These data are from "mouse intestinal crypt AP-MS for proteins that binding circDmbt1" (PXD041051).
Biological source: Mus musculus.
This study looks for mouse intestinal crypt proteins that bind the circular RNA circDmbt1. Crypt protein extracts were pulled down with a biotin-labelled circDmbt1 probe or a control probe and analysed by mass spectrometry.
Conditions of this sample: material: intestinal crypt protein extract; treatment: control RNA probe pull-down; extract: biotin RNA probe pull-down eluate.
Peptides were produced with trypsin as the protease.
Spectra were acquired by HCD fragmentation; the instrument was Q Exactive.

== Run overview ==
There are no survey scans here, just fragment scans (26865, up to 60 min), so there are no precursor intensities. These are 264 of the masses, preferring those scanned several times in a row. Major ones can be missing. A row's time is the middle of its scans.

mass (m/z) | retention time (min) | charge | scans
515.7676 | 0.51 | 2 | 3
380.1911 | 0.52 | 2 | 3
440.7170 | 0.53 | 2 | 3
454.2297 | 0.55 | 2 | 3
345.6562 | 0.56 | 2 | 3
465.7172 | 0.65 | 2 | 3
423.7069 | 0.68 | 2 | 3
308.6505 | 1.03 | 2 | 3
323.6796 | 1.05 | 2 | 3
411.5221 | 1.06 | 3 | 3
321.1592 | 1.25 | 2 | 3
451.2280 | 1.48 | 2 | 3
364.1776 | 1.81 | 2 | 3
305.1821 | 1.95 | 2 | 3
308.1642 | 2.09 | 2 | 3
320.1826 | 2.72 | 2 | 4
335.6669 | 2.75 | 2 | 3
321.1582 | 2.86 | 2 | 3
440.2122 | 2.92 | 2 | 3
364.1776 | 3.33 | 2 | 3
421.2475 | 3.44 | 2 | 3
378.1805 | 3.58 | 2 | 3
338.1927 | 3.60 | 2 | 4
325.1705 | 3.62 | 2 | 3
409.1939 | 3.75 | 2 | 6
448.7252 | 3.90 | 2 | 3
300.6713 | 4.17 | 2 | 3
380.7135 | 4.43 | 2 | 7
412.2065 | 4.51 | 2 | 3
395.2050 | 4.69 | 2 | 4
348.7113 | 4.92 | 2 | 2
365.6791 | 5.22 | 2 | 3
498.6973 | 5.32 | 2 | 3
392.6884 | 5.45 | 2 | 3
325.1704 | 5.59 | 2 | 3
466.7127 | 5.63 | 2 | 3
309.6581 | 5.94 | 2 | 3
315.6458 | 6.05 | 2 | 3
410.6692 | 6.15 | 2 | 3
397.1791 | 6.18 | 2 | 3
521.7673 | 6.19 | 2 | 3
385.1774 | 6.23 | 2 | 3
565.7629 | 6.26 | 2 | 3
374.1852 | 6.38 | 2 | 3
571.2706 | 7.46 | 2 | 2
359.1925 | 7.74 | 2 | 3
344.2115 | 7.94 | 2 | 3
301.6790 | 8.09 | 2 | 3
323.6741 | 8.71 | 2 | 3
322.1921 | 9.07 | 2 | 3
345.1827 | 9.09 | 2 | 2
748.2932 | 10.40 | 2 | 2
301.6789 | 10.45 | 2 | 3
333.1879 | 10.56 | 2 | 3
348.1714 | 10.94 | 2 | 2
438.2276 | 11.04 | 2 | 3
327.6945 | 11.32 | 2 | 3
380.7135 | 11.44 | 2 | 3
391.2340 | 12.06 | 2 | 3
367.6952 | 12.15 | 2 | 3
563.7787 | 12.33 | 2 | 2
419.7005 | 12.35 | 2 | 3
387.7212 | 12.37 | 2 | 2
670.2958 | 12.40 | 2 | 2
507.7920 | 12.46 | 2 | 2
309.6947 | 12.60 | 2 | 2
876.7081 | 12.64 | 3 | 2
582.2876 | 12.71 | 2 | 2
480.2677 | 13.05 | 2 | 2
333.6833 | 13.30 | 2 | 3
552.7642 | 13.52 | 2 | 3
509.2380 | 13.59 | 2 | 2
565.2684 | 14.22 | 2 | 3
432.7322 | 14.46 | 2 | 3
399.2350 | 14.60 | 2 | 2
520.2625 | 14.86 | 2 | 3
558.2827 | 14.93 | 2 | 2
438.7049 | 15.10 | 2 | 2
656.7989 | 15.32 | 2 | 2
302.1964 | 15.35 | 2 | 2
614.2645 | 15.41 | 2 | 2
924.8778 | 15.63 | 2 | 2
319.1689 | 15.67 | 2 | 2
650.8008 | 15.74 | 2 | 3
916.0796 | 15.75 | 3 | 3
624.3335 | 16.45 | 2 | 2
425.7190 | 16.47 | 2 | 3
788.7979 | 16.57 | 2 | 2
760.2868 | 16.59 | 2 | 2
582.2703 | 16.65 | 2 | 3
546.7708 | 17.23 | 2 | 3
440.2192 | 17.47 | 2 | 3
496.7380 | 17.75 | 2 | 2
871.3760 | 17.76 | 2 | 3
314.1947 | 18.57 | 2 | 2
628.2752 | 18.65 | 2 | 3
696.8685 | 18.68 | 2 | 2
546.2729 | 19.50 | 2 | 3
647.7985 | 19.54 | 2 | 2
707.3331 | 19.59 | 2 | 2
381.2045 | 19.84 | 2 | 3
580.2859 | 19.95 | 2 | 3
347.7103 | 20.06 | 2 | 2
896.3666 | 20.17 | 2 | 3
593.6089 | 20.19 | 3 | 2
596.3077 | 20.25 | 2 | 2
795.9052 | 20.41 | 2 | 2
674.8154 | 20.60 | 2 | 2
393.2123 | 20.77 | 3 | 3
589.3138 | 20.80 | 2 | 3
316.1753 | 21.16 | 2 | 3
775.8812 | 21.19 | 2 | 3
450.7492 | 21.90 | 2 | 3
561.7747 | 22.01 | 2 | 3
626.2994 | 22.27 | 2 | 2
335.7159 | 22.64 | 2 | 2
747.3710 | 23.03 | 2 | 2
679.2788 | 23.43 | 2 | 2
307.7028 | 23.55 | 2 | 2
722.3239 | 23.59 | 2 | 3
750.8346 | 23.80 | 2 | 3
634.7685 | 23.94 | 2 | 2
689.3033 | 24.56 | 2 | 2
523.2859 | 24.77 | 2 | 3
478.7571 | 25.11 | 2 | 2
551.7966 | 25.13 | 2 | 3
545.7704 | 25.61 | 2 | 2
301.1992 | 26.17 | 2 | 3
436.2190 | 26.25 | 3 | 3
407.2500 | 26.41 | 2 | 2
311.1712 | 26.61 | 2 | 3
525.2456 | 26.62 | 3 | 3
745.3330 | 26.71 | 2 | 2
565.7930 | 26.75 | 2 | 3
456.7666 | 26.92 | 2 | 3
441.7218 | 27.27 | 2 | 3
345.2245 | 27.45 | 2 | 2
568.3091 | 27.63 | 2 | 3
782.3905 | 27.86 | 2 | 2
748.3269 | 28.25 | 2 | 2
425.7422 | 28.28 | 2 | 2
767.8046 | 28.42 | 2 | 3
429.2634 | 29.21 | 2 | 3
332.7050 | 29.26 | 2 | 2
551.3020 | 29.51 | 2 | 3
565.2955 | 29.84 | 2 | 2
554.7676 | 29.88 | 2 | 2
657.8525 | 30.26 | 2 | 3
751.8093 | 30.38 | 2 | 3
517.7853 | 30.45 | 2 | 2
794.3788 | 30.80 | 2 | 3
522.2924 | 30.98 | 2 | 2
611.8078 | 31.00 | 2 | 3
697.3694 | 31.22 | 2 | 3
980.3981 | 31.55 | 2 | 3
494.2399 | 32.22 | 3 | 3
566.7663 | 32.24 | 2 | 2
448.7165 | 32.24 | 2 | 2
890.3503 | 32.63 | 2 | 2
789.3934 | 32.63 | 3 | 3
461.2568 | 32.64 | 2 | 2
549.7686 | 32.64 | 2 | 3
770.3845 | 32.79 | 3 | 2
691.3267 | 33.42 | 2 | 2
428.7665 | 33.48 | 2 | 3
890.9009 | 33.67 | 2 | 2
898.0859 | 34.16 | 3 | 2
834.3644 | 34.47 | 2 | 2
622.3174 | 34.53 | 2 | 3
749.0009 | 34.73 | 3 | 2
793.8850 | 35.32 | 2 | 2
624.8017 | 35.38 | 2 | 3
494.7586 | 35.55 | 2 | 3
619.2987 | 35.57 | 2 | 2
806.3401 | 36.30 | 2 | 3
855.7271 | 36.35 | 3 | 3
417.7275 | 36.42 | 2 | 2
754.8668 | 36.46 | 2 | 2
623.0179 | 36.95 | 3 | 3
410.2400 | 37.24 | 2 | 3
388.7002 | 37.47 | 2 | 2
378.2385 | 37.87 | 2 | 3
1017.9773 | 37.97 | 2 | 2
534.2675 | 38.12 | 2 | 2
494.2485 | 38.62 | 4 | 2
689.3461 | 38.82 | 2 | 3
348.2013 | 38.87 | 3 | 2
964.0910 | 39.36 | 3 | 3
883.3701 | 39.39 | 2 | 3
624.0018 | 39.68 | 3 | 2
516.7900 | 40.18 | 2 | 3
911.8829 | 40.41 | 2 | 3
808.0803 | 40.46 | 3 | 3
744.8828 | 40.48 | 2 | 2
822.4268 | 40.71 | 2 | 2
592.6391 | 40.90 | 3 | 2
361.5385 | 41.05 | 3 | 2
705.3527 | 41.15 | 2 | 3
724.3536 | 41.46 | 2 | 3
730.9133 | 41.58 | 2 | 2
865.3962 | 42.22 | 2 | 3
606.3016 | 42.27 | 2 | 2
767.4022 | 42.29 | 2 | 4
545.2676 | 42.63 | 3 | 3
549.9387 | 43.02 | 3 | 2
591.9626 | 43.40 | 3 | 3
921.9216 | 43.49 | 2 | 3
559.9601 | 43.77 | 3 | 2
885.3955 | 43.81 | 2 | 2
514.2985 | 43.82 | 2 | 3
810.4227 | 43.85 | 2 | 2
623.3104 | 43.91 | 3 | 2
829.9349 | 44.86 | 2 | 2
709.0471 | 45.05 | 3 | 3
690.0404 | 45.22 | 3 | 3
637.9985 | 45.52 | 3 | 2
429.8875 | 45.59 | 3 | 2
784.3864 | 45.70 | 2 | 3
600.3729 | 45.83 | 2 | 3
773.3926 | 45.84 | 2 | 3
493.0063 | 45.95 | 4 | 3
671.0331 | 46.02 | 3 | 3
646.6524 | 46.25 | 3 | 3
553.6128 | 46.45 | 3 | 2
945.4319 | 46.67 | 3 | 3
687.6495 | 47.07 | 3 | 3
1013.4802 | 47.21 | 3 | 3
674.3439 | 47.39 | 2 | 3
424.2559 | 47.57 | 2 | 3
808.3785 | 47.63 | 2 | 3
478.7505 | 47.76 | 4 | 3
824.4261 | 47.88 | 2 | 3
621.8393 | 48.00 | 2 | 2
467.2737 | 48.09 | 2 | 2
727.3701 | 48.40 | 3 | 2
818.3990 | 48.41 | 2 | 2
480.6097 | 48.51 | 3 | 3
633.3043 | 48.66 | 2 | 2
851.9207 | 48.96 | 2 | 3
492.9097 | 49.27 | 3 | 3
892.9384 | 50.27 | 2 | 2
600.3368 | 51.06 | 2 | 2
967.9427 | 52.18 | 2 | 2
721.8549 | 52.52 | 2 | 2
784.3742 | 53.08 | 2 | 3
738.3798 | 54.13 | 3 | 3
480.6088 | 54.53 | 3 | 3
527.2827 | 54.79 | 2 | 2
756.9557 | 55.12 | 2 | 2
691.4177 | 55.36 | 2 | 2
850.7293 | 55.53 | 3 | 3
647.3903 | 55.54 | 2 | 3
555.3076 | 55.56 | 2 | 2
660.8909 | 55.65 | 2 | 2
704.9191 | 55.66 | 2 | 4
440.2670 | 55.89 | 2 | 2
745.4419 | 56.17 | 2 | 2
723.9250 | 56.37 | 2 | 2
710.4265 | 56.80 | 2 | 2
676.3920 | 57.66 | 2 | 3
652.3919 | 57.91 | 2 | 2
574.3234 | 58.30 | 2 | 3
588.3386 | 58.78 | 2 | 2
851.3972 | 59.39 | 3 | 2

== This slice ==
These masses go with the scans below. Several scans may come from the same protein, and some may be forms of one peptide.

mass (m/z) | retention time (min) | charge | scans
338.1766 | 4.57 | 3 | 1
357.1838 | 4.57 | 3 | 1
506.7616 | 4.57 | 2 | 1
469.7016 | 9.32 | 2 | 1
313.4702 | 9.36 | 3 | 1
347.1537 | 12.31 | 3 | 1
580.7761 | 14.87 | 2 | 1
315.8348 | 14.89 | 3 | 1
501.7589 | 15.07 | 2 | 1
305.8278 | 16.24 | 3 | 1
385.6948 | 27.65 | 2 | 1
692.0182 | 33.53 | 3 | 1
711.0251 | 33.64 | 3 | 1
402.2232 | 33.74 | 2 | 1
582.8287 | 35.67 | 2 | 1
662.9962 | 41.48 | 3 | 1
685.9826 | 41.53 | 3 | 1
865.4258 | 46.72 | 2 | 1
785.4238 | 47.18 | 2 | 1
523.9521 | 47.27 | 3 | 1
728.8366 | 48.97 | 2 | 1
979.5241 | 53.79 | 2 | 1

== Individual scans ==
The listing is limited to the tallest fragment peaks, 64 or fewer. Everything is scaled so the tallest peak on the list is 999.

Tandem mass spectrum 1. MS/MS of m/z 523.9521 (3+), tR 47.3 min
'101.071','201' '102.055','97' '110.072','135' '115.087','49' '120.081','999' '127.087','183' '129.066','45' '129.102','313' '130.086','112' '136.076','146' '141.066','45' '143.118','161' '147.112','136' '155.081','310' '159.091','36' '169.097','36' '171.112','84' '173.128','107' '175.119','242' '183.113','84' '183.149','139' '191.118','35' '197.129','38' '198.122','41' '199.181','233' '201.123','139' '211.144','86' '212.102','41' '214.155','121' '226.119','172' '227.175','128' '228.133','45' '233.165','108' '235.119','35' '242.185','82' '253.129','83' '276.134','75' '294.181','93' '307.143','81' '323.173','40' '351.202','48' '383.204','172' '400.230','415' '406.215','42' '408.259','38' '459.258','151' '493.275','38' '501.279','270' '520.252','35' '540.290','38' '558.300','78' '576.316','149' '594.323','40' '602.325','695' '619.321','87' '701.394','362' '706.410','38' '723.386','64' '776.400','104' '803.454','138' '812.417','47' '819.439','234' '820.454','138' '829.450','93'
First choice: GPAPLGTFQVTTPQR
Match confidence: near certain
Assignments: 120.081 (imm. F); 602.325 (y(5)); 400.230 (y(3)); 701.394 (y(6)); 155.081 (b(2)); 501.279 (y(4)); 175.119 (y(1)); 101.071 (imm. Q); 127.087 (a(2)); 383.204 (y(3)-NH3); 226.119 (b(3)); 143.118 (internal-LG-CO); 576.316 (b(7)-H2O); 183.149 (internal-PL-CO); 201.123 (internal-VT); 173.128 (internal-VT-CO); 829.450 (y(7)); 211.144 (internal-PL); 171.112 (internal-LG); 183.113 (internal-VT-H2O); 276.134 (internal-FQ); 723.386 (b(8)-H2O); 351.202 (y(6) 2+); 812.417 (y(7)-NH3); 228.133 (internal-QV); 198.122 (a(3)); 594.323 (b(7)); 323.173 (b(4)); 493.275 (b(6)); 169.097 (internal-PA)

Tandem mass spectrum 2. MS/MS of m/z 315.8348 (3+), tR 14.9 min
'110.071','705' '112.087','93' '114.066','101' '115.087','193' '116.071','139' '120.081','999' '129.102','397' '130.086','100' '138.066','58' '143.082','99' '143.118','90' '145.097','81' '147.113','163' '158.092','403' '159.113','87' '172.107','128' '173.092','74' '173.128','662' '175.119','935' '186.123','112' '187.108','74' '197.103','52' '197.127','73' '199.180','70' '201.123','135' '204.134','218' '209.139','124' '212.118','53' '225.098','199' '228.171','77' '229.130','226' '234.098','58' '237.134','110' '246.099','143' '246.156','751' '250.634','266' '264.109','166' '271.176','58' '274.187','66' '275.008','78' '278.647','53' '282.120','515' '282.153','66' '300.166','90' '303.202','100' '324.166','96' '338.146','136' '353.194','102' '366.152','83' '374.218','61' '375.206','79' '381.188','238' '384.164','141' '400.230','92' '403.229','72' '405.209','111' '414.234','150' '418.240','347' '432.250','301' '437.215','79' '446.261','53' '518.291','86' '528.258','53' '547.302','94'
First choice: GSHVFTAAR
Match confidence: near certain
Assignments: 120.081 (imm. F); 175.119 (y(1)); 246.156 (y(2)); 110.071 (imm. H); 282.120 (b(3)); 158.092 (y(1)-NH3); 418.240 (y(4)); 381.188 (b(4)); 229.130 (y(2)-NH3); 225.098 (internal-SH); 115.087 (internal-AA-CO); 264.109 (b(3)-H2O); 209.139 (internal-HV-CO); 237.134 (internal-HV); 353.194 (a(4)); 143.082 (internal-AA); 324.166 (internal-SHV); 547.302 (y(5)-H2O); 112.087 (imm. R-NH3); 400.230 (y(4)-H2O); 300.166 (y(3)-NH3); 145.097 (internal-TA-CO); 173.092 (internal-TA); 528.258 (b(5)); 197.103 (internal-SH-CO)

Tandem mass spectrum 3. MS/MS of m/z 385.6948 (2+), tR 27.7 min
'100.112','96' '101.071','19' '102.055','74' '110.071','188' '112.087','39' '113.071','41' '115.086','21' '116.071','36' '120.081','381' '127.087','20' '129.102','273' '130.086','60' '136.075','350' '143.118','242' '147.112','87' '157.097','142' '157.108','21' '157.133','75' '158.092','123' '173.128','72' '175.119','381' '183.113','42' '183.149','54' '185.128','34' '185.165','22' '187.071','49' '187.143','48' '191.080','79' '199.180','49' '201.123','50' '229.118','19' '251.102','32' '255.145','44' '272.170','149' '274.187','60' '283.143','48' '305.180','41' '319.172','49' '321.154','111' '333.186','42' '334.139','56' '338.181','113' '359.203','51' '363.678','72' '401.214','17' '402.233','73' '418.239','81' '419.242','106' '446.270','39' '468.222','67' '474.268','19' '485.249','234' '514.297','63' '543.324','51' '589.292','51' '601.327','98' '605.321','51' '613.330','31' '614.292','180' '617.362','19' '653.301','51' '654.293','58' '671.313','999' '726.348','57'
First choice: no peptide assigned

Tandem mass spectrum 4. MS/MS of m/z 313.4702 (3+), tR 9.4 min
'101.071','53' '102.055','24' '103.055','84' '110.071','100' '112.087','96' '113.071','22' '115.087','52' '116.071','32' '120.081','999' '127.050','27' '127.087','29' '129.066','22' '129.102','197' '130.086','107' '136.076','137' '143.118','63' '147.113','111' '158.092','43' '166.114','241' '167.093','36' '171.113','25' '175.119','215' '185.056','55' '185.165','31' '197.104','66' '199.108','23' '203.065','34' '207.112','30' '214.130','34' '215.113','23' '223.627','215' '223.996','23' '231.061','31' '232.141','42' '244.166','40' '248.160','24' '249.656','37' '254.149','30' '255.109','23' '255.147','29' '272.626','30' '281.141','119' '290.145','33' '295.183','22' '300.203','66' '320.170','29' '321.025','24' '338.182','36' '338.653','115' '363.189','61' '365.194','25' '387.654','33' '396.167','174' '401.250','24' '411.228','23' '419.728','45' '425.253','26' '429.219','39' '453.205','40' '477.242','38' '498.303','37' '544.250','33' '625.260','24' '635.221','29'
First choice: FDDDDRR
Match confidence: near certain
Assignments: 120.081 (imm. F); 166.114 (y(2) 2+); 175.119 (y(1)); 223.627 (y(3) 2+); 396.167 (y(6) 2+); 281.141 (y(4) 2+); 338.653 (y(5) 2+); 112.087 (imm. R-NH3); 158.092 (y(1)-NH3); 429.219 (y(3)-NH3); 203.065 (internal-DD-CO); 387.654 (y(6)-NH3 2+); 544.250 (y(4)-NH3); 231.061 (internal-DD); 272.626 (y(4)-NH3 2+); 215.113 (y(3)-NH3 2+)

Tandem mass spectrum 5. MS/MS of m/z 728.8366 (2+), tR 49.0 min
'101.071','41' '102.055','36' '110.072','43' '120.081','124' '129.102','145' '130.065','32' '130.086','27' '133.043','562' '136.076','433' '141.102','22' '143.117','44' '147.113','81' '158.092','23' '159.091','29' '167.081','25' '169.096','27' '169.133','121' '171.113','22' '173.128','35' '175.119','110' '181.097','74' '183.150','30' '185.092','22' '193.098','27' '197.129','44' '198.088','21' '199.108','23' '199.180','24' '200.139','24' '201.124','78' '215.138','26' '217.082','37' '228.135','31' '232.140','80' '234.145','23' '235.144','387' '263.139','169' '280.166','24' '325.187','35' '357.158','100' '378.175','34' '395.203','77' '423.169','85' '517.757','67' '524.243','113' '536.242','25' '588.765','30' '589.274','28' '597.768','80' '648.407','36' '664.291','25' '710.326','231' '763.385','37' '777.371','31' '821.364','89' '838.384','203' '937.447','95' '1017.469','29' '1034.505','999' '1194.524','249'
First choice: VYC[Carbamidomethyl]PVQWEYGR
Match confidence: near certain
Assignments: 1034.505 (y(8)); 133.043 (imm. C(cam)); 136.076 (imm. Y); 235.144 (a(2)); 1194.524 (y(9)); 710.326 (y(5)); 838.384 (y(6)); 263.139 (b(2)); 169.133 (internal-PV-CO); 524.243 (y(4)); 175.119 (y(1)); 357.158 (internal-C[Carbamidomethyl]PV); 937.447 (y(7)); 821.364 (y(6)-NH3); 423.169 (b(3)); 597.768 (y(9) 2+); 232.140 (y(2)); 395.203 (y(3)); 517.757 (y(8) 2+); 197.129 (internal-PV); 101.071 (imm. Q); 102.055 (imm. E); 325.187 (internal-PVQ); 378.175 (y(3)-NH3); 228.135 (internal-VQ); 588.765 (y(9)-H2O 2+); 159.091 (imm. W); 1017.469 (y(8)-NH3); 200.139 (internal-VQ-CO); 158.092 (y(1)-NH3)

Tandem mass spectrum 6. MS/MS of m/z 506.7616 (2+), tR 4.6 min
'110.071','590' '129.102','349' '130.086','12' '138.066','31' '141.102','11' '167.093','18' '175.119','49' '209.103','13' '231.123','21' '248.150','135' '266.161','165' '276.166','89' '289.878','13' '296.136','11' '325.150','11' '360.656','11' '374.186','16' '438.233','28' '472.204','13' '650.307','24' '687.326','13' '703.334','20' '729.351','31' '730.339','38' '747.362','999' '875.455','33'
First choice: HKPGSTETR
Match confidence: near certain
Assignments: 747.362 (y(7)); 110.071 (imm. H); 266.161 (b(2)); 248.150 (b(2)-H2O); 276.166 (y(2)); 175.119 (y(1)); 730.339 (y(7)-NH3); 875.455 (y(8)); 729.351 (y(7)-H2O); 438.233 (y(8) 2+); 650.307 (y(6)); 374.186 (y(7) 2+); 472.204 (internal-PGSTE)

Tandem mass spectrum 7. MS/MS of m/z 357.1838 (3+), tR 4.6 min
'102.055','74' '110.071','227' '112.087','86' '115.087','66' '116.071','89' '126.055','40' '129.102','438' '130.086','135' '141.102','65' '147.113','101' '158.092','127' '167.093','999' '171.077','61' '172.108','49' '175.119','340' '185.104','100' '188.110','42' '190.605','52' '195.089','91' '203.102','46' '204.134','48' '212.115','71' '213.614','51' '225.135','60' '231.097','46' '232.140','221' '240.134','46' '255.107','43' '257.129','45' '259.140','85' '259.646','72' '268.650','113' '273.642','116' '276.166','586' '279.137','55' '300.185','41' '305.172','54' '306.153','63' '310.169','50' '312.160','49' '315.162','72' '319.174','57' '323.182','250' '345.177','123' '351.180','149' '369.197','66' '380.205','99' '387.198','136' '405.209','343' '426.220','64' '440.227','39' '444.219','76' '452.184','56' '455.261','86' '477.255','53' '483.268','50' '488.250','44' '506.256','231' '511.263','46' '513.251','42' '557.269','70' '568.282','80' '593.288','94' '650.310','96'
Against scan 6, the neutral mass is about 57.02 Da heavier. Recurring here: that scan's y(1), y(2) and y(6). Moved by the same mass: that scan's b(2) to 323.182.
First choice: [Carbamidomethyl]-HKPGSTETR
Match confidence: likely
Runners-up: H[Carbamidomethyl]KPGSTETR (long shot)
These differ only in where the modification sits.
Assignments under the best match: 167.093 (a(1)); 276.166 (y(2)); 405.209 (y(3)); 175.119 (y(1)); 323.182 (b(2)); 506.256 (y(4)); 110.071 (imm. H); 351.180 (prec-H2O 3+); 387.198 (y(3)-H2O); 158.092 (y(1)-NH3); 273.642 (b(5)-H2O 2+); 650.310 (y(6)); 593.288 (y(5)); 195.089 (b(1)); 112.087 (imm. R-NH3); 259.140 (y(2)-NH3); 102.055 (imm. E); 306.153 (b(2)-NH3); 305.172 (b(2)-H2O); 477.255 (b(4)); 231.097 (internal-TE); 203.102 (internal-TE-CO); 488.250 (y(4)-H2O)

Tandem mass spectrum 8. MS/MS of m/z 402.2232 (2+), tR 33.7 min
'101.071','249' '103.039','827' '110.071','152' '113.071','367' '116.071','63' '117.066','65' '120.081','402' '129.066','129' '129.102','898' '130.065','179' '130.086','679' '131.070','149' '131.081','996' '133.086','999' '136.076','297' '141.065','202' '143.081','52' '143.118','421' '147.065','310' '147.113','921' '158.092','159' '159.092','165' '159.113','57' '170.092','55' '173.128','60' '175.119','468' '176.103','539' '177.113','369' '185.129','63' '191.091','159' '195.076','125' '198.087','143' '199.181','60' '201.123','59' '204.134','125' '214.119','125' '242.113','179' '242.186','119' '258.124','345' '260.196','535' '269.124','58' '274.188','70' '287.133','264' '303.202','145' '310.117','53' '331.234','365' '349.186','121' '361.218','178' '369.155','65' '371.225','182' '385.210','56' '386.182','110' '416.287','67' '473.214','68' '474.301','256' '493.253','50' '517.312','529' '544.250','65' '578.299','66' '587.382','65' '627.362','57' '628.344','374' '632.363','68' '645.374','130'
First choice: SAQWAIK
Match confidence: near certain
Assignments: 131.081 (a(2)); 147.113 (y(1)); 129.102 (y(1)-H2O); 130.086 (y(1)-NH3); 260.196 (y(2)); 517.312 (y(4)); 628.344 (y(5)-NH3); 331.234 (y(3)); 287.133 (b(3)); 101.071 (imm. Q); 141.065 (b(2)-H2O); 159.092 (imm. W); 645.374 (y(5)); 242.186 (y(2)-H2O); 386.182 (internal-AQW); 473.214 (b(4)); 544.250 (b(5)); 269.124 (b(3)-H2O)

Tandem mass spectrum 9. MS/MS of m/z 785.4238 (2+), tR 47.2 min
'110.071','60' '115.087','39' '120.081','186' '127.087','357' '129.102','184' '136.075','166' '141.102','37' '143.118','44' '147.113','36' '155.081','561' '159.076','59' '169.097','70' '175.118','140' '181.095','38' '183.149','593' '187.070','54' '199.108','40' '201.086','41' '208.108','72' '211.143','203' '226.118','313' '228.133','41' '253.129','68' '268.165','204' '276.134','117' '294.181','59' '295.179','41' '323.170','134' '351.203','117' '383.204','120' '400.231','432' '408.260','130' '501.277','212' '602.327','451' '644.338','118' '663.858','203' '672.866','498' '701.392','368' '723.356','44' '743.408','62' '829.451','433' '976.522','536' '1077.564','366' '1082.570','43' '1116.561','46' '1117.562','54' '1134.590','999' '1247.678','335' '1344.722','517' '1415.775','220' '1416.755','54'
The same neutral mass as scan 1, in a different charge state and at about the same time. The peaks in common include that scan's b(3), b(4), y(1), y(3), y(4), y(5), y(6) and y(7).
First choice: GPAPLGTFQVTTPQR
Match confidence: near certain
Assignments: 1134.590 (y(10)); 183.149 (internal-PL-CO); 155.081 (b(2)); 976.522 (y(8)); 1344.722 (y(12)); 672.866 (y(12) 2+); 602.327 (y(5)); 829.451 (y(7)); 400.231 (y(3)); 701.392 (y(6)); 1077.564 (y(9)); 127.087 (a(2)); 1247.678 (y(11)); 226.118 (b(3)); 1415.775 (y(13)); 501.277 (y(4)); 268.165 (internal-PLG); 211.143 (internal-PL); 663.858 (y(12)-H2O 2+); 120.081 (imm. F); 175.118 (y(1)); 323.170 (b(4)); 383.204 (y(3)-NH3); 644.338 (internal-PLGTFQ); 276.134 (internal-FQ); 208.108 (b(3)-H2O); 169.097 (internal-PA); 159.076 (internal-GT); 1117.562 (y(10)-NH3); 228.133 (internal-QV); 199.108 (internal-TP); 181.095 (internal-TP-H2O); 141.102 (internal-PA-CO)

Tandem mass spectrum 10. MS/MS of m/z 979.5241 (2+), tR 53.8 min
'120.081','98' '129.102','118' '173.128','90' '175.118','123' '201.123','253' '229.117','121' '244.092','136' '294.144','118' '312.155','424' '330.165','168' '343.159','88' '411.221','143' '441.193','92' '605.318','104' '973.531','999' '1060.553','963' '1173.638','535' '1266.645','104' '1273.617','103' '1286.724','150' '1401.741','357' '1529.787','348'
First choice: EVTVQDLLSPASIWLMR
Match confidence: near certain
Assignments: 973.531 (y(8)); 1060.553 (y(9)); 1173.638 (y(10)); 312.155 (b(3)-H2O); 1401.741 (y(12)); 1529.787 (y(13)); 201.123 (a(2)); 330.165 (b(3)); 1286.724 (y(11)); 411.221 (b(4)-H2O); 244.092 (internal-QD); 175.118 (y(1)); 229.117 (b(2)); 605.318 (y(4)); 343.159 (internal-VQD)

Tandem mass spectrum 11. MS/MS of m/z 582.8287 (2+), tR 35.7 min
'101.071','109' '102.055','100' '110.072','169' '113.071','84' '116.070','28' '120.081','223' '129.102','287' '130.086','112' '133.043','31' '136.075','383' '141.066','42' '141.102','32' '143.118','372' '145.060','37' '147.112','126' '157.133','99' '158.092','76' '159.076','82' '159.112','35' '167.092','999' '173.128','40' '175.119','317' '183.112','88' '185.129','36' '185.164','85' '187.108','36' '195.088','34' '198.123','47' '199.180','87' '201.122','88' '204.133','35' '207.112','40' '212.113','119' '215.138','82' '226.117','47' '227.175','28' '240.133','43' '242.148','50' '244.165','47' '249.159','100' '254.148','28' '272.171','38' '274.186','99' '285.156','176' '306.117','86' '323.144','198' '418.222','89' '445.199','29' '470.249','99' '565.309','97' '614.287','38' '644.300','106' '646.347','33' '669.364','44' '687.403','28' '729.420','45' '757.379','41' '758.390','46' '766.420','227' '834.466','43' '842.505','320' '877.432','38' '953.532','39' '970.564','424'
First choice: H[Carbamidomethyl]QLQLLAER
Match confidence: likely
Runners-up: [Carbamidomethyl]-HQLQLLAER (long shot)
These differ only in where the modification sits.
Assignments under the best match: 167.092 (a(1)); 970.564 (y(8)); 842.505 (y(7)); 175.119 (y(1)); 323.144 (b(2)); 110.072 (imm. H); 101.071 (imm. Q); 102.055 (imm. E); 418.222 (b(3)-H2O); 306.117 (b(2)-NH3); 158.092 (y(1)-NH3); 729.420 (y(6)); 953.532 (y(8)-NH3)

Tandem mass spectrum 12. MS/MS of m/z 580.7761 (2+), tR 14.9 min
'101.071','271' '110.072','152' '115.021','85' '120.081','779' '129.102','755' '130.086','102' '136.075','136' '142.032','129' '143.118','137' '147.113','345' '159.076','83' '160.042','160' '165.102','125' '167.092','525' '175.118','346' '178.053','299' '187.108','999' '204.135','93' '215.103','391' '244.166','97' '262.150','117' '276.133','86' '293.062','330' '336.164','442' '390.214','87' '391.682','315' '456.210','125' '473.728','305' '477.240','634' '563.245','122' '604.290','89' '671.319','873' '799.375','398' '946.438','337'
First choice: DVFQH[Carbamidomethyl]SQSR
Match confidence: very likely
Assignments: 187.108 (a(2)); 671.319 (y(5)); 120.081 (imm. F); 477.240 (y(4)); 336.164 (y(5) 2+); 799.375 (y(6)); 215.103 (b(2)); 175.118 (y(1)); 946.438 (y(7)); 391.682 (y(6)-NH3 2+); 473.728 (y(7) 2+); 101.071 (imm. Q); 110.072 (imm. H); 262.150 (y(2)); 390.214 (y(3)); 276.133 (internal-FQ)

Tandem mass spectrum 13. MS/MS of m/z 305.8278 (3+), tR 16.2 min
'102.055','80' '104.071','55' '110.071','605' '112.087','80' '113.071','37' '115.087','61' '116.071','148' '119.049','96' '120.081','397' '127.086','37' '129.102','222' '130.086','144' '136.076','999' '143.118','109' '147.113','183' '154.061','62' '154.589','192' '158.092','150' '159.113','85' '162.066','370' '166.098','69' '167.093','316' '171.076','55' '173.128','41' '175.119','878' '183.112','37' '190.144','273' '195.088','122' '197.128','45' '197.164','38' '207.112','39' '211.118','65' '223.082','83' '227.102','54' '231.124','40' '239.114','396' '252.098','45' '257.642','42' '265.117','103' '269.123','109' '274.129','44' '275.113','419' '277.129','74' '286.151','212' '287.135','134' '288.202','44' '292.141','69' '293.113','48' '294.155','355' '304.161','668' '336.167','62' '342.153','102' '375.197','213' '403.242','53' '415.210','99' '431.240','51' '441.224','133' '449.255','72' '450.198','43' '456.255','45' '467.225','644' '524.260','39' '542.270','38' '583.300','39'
First choice: HTPLYER
Match confidence: very likely
Assignments: 136.076 (imm. Y); 175.119 (y(1)); 304.161 (y(2)); 467.225 (y(3)); 110.071 (imm. H); 239.114 (b(2)); 286.151 (y(2)-H2O); 158.092 (y(1)-NH3); 287.135 (y(2)-NH3); 265.117 (internal-YE-CO); 112.087 (imm. R-NH3); 102.055 (imm. E); 449.255 (b(4)); 211.118 (a(2)); 336.167 (b(3)); 431.240 (b(4)-H2O); 293.113 (internal-YE); 450.198 (y(3)-NH3)

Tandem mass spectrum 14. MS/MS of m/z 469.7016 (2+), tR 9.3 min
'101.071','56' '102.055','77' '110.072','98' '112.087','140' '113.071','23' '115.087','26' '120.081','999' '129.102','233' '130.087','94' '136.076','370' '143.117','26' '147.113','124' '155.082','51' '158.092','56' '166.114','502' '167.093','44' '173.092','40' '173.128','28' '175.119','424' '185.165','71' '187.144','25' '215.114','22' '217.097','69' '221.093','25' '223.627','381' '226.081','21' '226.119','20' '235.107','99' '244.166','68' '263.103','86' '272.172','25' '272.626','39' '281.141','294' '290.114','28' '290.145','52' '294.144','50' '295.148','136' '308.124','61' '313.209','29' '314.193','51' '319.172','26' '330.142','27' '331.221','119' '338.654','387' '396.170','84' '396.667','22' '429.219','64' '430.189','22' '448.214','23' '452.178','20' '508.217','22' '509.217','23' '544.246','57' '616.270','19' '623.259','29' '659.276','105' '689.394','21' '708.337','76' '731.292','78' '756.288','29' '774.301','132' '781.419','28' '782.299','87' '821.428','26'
Same neutral mass as scan 4, in a different charge state and at about the same time. Recurring here: scan 4's y(1), y(4) 2+, y(5) 2+ and y(6) 2+.
First choice: FDDDDRR
Match confidence: very likely
Assignments: 120.081 (imm. F); 175.119 (y(1)); 338.654 (y(5) 2+); 281.141 (y(4) 2+); 112.087 (imm. R-NH3); 774.301 (y(6)-NH3); 331.221 (y(2)); 659.276 (y(5)-NH3); 235.107 (a(2)); 263.103 (b(2)); 396.170 (y(6) 2+); 429.219 (y(3)-NH3); 544.246 (y(4)-NH3); 158.092 (y(1)-NH3); 314.193 (y(2)-NH3); 272.626 (y(4)-NH3 2+); 313.209 (y(2)-H2O); 330.142 (y(5)-NH3 2+)

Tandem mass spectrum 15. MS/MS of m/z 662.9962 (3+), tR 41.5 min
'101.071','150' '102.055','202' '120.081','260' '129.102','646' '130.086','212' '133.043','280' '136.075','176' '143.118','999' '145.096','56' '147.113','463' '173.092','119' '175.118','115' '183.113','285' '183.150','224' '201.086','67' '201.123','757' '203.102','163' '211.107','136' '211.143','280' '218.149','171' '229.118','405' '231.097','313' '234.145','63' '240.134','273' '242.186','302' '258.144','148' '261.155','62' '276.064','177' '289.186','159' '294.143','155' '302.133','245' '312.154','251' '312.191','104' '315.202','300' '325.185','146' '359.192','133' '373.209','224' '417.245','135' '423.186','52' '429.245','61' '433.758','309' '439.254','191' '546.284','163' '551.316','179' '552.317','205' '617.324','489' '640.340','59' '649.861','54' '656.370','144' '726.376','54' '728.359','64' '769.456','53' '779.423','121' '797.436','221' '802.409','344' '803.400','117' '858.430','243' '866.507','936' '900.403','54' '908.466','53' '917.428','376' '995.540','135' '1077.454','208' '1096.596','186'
First choice: EKTPLIDLC[Carbamidomethyl]DGQAEQAAK
Match confidence: near certain
Assignments: 201.123 (y(2)-NH3); 129.102 (y(1)-H2O); 617.324 (y(6)); 147.113 (y(1)); 917.428 (y(9)); 802.409 (y(8)); 133.043 (imm. C(cam)); 240.134 (b(2)-H2O); 797.436 (b(7)); 130.086 (y(1)-NH3); 1077.454 (y(10)); 102.055 (a(1)); 439.254 (internal-PLID); 551.316 (b(5)-H2O); 218.149 (y(2)); 546.284 (y(5)); 289.186 (y(3)); 101.071 (imm. Q); 258.144 (b(2)); 417.245 (y(4)); 359.192 (b(3)); 779.423 (b(7)-H2O); 312.191 (internal-TPL); 728.359 (y(7)-NH3); 145.096 (y(3) 2+); 900.403 (y(9)-NH3)
Likely co-fragmented peptide: EVTEPLNLNPAK, charge 2, m/z 662.86; its peaks: 229.118 (b(2)); 315.202 (y(3)); 429.245 (y(4)); 656.370 (y(6)); 769.456 (y(7)); 866.507 (y(8)); 1096.596 (y(10))

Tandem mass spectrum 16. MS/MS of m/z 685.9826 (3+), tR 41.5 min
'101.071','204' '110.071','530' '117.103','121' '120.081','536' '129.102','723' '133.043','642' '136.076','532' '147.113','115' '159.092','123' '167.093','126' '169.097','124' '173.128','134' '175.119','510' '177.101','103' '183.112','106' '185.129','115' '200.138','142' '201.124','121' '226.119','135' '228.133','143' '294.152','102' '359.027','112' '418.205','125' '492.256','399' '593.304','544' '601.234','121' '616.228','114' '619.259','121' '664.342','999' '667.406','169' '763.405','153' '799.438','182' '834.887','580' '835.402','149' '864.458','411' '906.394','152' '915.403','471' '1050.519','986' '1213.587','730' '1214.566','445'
First choice: AGVC[Carbamidomethyl]GFGGHYGETVATGPYR
Match confidence: near certain
Assignments: 664.342 (y(6)); 1050.519 (y(10)); 1213.587 (y(11)); 133.043 (imm. C(cam)); 834.887 (y(16) 2+); 593.304 (y(5)); 120.081 (imm. F); 136.076 (imm. Y); 110.071 (imm. H); 175.119 (y(1)); 864.458 (y(8)); 492.256 (y(4)); 101.071 (a(2)); 763.405 (y(7)); 906.394 (y(17)-NH3 2+); 228.133 (b(3)); 200.138 (a(3)); 173.128 (internal-TV-CO); 418.205 (y(3)-NH3); 201.124 (internal-TV); 183.112 (internal-TV-H2O)

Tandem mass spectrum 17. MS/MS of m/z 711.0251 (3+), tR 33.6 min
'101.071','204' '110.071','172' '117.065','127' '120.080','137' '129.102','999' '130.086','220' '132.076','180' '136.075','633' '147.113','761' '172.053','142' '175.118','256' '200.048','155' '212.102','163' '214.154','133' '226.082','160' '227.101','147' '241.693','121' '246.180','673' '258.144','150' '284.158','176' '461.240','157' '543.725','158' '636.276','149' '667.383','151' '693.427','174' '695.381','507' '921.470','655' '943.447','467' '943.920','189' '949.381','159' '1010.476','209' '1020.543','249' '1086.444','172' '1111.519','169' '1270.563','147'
First choice: [Carbamidomethyl]-SPSRPLPEVTDEYKNDVK
Match confidence: long shot
Assignments: 129.102 (y(1)-H2O); 147.113 (y(1)); 246.180 (y(2)); 921.470 (b(8)); 136.075 (imm. Y); 695.381 (b(6)); 943.447 (b(16) 2+); 1020.543 (b(9)); 130.086 (y(1)-NH3); 1010.476 (y(8)); 1111.519 (y(9)); 461.240 (b(8) 2+); 667.383 (a(6)); 227.101 (internal-PE); 117.065 (a(1))

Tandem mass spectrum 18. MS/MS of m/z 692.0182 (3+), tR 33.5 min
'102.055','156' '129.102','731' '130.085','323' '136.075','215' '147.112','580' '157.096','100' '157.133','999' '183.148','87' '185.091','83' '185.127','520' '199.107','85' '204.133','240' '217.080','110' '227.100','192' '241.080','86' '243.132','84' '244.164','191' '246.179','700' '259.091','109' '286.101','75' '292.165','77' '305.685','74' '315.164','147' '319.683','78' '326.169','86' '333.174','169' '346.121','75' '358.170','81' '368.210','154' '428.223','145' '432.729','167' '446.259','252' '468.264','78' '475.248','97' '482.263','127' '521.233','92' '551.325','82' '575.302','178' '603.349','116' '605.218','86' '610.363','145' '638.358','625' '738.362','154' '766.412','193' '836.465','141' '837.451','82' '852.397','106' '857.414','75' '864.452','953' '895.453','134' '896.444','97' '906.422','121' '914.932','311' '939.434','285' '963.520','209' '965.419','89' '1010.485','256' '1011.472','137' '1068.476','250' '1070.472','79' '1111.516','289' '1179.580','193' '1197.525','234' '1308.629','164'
First choice: SPSRPLPEVTDEYKNDVK
Match confidence: near certain
Assignments: 864.452 (b(8)); 129.102 (y(1)-H2O); 246.179 (y(2)); 638.358 (b(6)); 147.112 (y(1)); 130.085 (y(1)-NH3); 914.932 (b(16) 2+); 1111.516 (y(9)); 136.075 (imm. Y); 963.520 (b(9)); 766.412 (y(6)); 227.100 (internal-PE); 432.729 (b(8) 2+); 1308.629 (b(12)); 102.055 (imm. E); 368.210 (b(7) 2+); 428.223 (b(4)); 610.363 (a(6)); 895.453 (y(7)); 482.263 (b(9) 2+); 906.422 (b(16)-NH3 2+); 217.080 (internal-TD); 157.096 (a(2)); 475.248 (y(4)); 521.233 (internal-YKND); 326.169 (internal-PEV); 199.107 (internal-PE-CO); 185.091 (b(2)); 551.325 (internal-PSRPL); 358.170 (internal-KND); 319.683 (b(6) 2+); 292.165 (internal-YK); 346.121 (internal-TDE); 857.414 (b(15) 2+)
Likely co-fragmented peptide: ALEESNYELEGK, charge 2, m/z 691.33; its peaks: 185.127 (b(2)); 204.133 (y(2)); 333.174 (y(3)); 446.259 (y(4)); 575.302 (y(5)); 738.362 (y(6)); 939.434 (y(8)); 1068.476 (y(9)); 1197.525 (y(10))

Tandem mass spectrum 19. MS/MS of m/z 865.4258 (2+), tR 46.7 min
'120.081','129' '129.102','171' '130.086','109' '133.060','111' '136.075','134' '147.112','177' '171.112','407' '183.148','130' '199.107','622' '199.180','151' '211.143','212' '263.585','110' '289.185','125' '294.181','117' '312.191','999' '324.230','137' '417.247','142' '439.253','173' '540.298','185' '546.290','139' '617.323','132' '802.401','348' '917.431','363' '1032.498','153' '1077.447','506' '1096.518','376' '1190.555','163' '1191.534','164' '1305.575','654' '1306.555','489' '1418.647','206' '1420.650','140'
Relative to scan 15, this peptide measures about 257.13 Da lighter. Recurring here: scan 15's y(1), y(3), y(4), y(5), y(6), y(8), y(9) and y(10). Shifted by that mass: that scan's b(7) to 540.298 (b(5) here).
First choice: TPLIDLC[Carbamidomethyl]DGQAEQAAK
Match confidence: near certain
Assignments: 312.191 (b(3)); 1305.575 (y(12)); 199.107 (b(2)); 1077.447 (y(10)); 171.112 (a(2)); 917.431 (y(9)); 802.401 (y(8)); 211.143 (internal-PL); 1418.647 (y(13)); 540.298 (b(5)); 147.112 (y(1)); 439.253 (internal-PLID); 129.102 (y(1)-H2O); 1190.555 (y(11)); 417.247 (y(4)); 546.290 (y(5)); 324.230 (internal-PLI); 617.323 (y(6)); 183.148 (internal-PL-CO); 289.185 (y(3)); 294.181 (b(3)-H2O); 130.086 (y(1)-NH3)

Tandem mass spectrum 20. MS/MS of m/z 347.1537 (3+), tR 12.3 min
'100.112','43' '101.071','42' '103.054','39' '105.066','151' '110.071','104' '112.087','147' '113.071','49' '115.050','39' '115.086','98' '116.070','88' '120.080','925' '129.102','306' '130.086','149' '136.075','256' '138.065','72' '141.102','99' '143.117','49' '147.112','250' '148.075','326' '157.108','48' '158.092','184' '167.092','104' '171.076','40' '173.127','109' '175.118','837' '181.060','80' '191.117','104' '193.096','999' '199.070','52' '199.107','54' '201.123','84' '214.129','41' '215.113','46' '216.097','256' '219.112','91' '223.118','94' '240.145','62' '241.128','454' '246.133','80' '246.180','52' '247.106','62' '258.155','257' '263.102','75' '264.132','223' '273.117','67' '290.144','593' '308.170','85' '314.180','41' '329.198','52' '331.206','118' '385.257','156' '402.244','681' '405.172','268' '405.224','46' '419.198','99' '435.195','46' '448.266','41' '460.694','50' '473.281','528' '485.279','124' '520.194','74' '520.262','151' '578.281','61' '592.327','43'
First choice: TRFDDDDR
Match confidence: near certain
Assignments: 120.080 (imm. F); 175.118 (y(1)); 290.144 (y(2)); 241.128 (b(2)-NH3); 405.172 (y(3)); 258.155 (b(2)); 158.092 (y(1)-NH3); 112.087 (imm. R-NH3); 520.194 (y(4)); 273.117 (y(2)-NH3); 240.145 (b(2)-H2O); 460.694 (y(7)-H2O 2+); 157.108 (y(1)-H2O); 405.224 (b(3))

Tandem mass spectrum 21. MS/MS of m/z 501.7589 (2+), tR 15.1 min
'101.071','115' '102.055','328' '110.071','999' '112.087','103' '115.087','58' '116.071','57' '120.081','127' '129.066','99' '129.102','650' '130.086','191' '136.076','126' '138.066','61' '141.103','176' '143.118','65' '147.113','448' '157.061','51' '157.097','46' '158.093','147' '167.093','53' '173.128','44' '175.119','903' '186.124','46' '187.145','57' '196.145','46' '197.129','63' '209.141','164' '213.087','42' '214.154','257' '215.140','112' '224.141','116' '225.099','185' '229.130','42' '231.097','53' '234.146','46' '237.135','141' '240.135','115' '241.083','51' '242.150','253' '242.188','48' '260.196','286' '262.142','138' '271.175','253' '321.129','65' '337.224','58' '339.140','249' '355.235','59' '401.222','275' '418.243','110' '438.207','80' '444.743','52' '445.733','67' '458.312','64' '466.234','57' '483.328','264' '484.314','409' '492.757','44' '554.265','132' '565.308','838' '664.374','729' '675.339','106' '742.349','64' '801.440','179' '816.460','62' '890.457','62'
Against scan 2, this peptide measures about 57.02 Da heavier. Shared peaks include that scan's y(1) and y(4). Moved by the same mass: scan 2's b(3) to 339.140, b(4) to 438.207.
First choice: [Carbamidomethyl]-GSHVFTAAR
Match confidence: likely
Assignments: 110.071 (imm. H); 175.119 (y(1)); 565.308 (y(5)); 664.374 (y(6)); 401.222 (y(7) 2+); 339.140 (b(3)); 225.099 (internal-SH); 801.440 (y(7)); 209.141 (internal-HV-CO); 158.093 (y(1)-NH3); 237.135 (internal-HV); 120.081 (imm. F); 418.243 (y(4)); 112.087 (imm. R-NH3); 438.207 (b(4)); 321.129 (b(3)-H2O); 444.743 (y(8) 2+); 492.757 (prec-H2O 2+); 229.130 (y(2)-NH3)

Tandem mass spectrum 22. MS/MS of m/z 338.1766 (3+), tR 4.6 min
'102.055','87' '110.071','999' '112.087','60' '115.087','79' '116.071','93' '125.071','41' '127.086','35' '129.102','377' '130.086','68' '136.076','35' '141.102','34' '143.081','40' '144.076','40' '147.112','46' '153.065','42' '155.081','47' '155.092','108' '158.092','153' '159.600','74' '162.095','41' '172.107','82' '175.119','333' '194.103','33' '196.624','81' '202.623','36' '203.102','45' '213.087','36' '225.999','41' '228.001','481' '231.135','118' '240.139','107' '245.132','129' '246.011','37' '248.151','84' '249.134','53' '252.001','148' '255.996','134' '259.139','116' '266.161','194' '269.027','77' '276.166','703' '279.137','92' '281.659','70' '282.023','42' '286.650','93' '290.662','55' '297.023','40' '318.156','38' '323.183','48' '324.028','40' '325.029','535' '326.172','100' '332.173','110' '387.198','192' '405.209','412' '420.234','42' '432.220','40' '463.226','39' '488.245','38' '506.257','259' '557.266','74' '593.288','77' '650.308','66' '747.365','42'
The same neutral mass as scan 6, in a different charge state and at about the same time. The peaks in common include scan 6's b(2), y(1), y(2), y(6) and y(7).
First choice: HKPGSTETR
Match confidence: near certain
Assignments: 110.071 (imm. H); 276.166 (y(2)); 405.209 (y(3)); 175.119 (y(1)); 506.257 (y(4)); 266.161 (b(2)); 387.198 (y(3)-H2O); 158.092 (y(1)-NH3); 245.132 (b(5)-H2O 2+); 259.139 (y(2)-NH3); 332.173 (prec-H2O 3+); 102.055 (imm. E); 248.151 (b(2)-H2O); 593.288 (y(5)); 650.308 (y(6)); 112.087 (imm. R-NH3); 249.134 (b(2)-NH3); 155.081 (internal-PG); 420.234 (b(4)); 747.365 (y(7)); 125.071 (b(2)-NH3 2+); 488.245 (y(4)-H2O); 127.086 (internal-PG-CO); 194.103 (y(3)-H2O 2+)

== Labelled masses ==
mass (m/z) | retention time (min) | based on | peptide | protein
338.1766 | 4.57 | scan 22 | HKPGSTETR | Ssb
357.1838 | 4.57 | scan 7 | [Carbamidomethyl]-HKPGSTETR (site uncertain) | Ssb
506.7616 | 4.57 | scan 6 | HKPGSTETR | Ssb
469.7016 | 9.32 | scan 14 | FDDDDRR | Ssb
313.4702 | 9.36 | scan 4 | FDDDDRR | Ssb
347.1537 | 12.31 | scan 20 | TRFDDDDR | Ssb
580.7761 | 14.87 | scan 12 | DVFQH[Carbamidomethyl]SQSR | FAM120A
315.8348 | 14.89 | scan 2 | GSHVFTAAR | Ssb
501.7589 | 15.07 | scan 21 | [Carbamidomethyl]-GSHVFTAAR (uncertain) | Ssb, if the peptide is right
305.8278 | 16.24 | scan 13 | HTPLYER | FAM120A
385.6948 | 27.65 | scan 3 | no label | -
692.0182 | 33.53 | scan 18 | SPSRPLPEVTDEYKNDVK | Ssb
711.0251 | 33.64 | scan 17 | [Carbamidomethyl]-SPSRPLPEVTDEYKNDVK (only a guess) | Ssb, if the peptide is right
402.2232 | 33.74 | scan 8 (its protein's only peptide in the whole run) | SAQWAIK | Prss56 (rests on one peptide)
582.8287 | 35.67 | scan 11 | H[Carbamidomethyl]QLQLLAER (site uncertain) | Qars1
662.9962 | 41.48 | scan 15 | EKTPLIDLC[Carbamidomethyl]DGQAEQAAK | FAM120A
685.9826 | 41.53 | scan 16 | AGVC[Carbamidomethyl]GFGGHYGETVATGPYR | FAM120A
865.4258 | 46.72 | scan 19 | TPLIDLC[Carbamidomethyl]DGQAEQAAK | FAM120A
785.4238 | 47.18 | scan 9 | GPAPLGTFQVTTPQR | Lbr
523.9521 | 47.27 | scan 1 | GPAPLGTFQVTTPQR | Lbr
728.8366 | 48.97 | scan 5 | VYC[Carbamidomethyl]PVQWEYGR | Qars1
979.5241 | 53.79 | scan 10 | EVTVQDLLSPASIWLMR | Ugt1a1

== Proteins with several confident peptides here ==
- Scans 2, 4, 6, 7, 14, 18, 20 and 22: 5 peptides of Lupus La protein homolog (Ssb, P32067). These scans cover residues 92-109, 215-223, 341-349 and 377-385 of its 415 residues. Scans 17 and 21 may belong here too.
- Scans 5 and 11: 2 peptides of Glutamine--tRNA ligase (Qars1, Q8BML9). These scans cover residues 133-141 and 476-486 of its 775 residues.
- Scans 12, 13, 15, 16 and 19: 5 peptides of Constitutive coactivator of PPAR-gamma-like protein 1 (FAM120A, Q6A0A9). These scans cover residues 305-313, 425-431, 815-832 and 887-906 of its 1112 residues.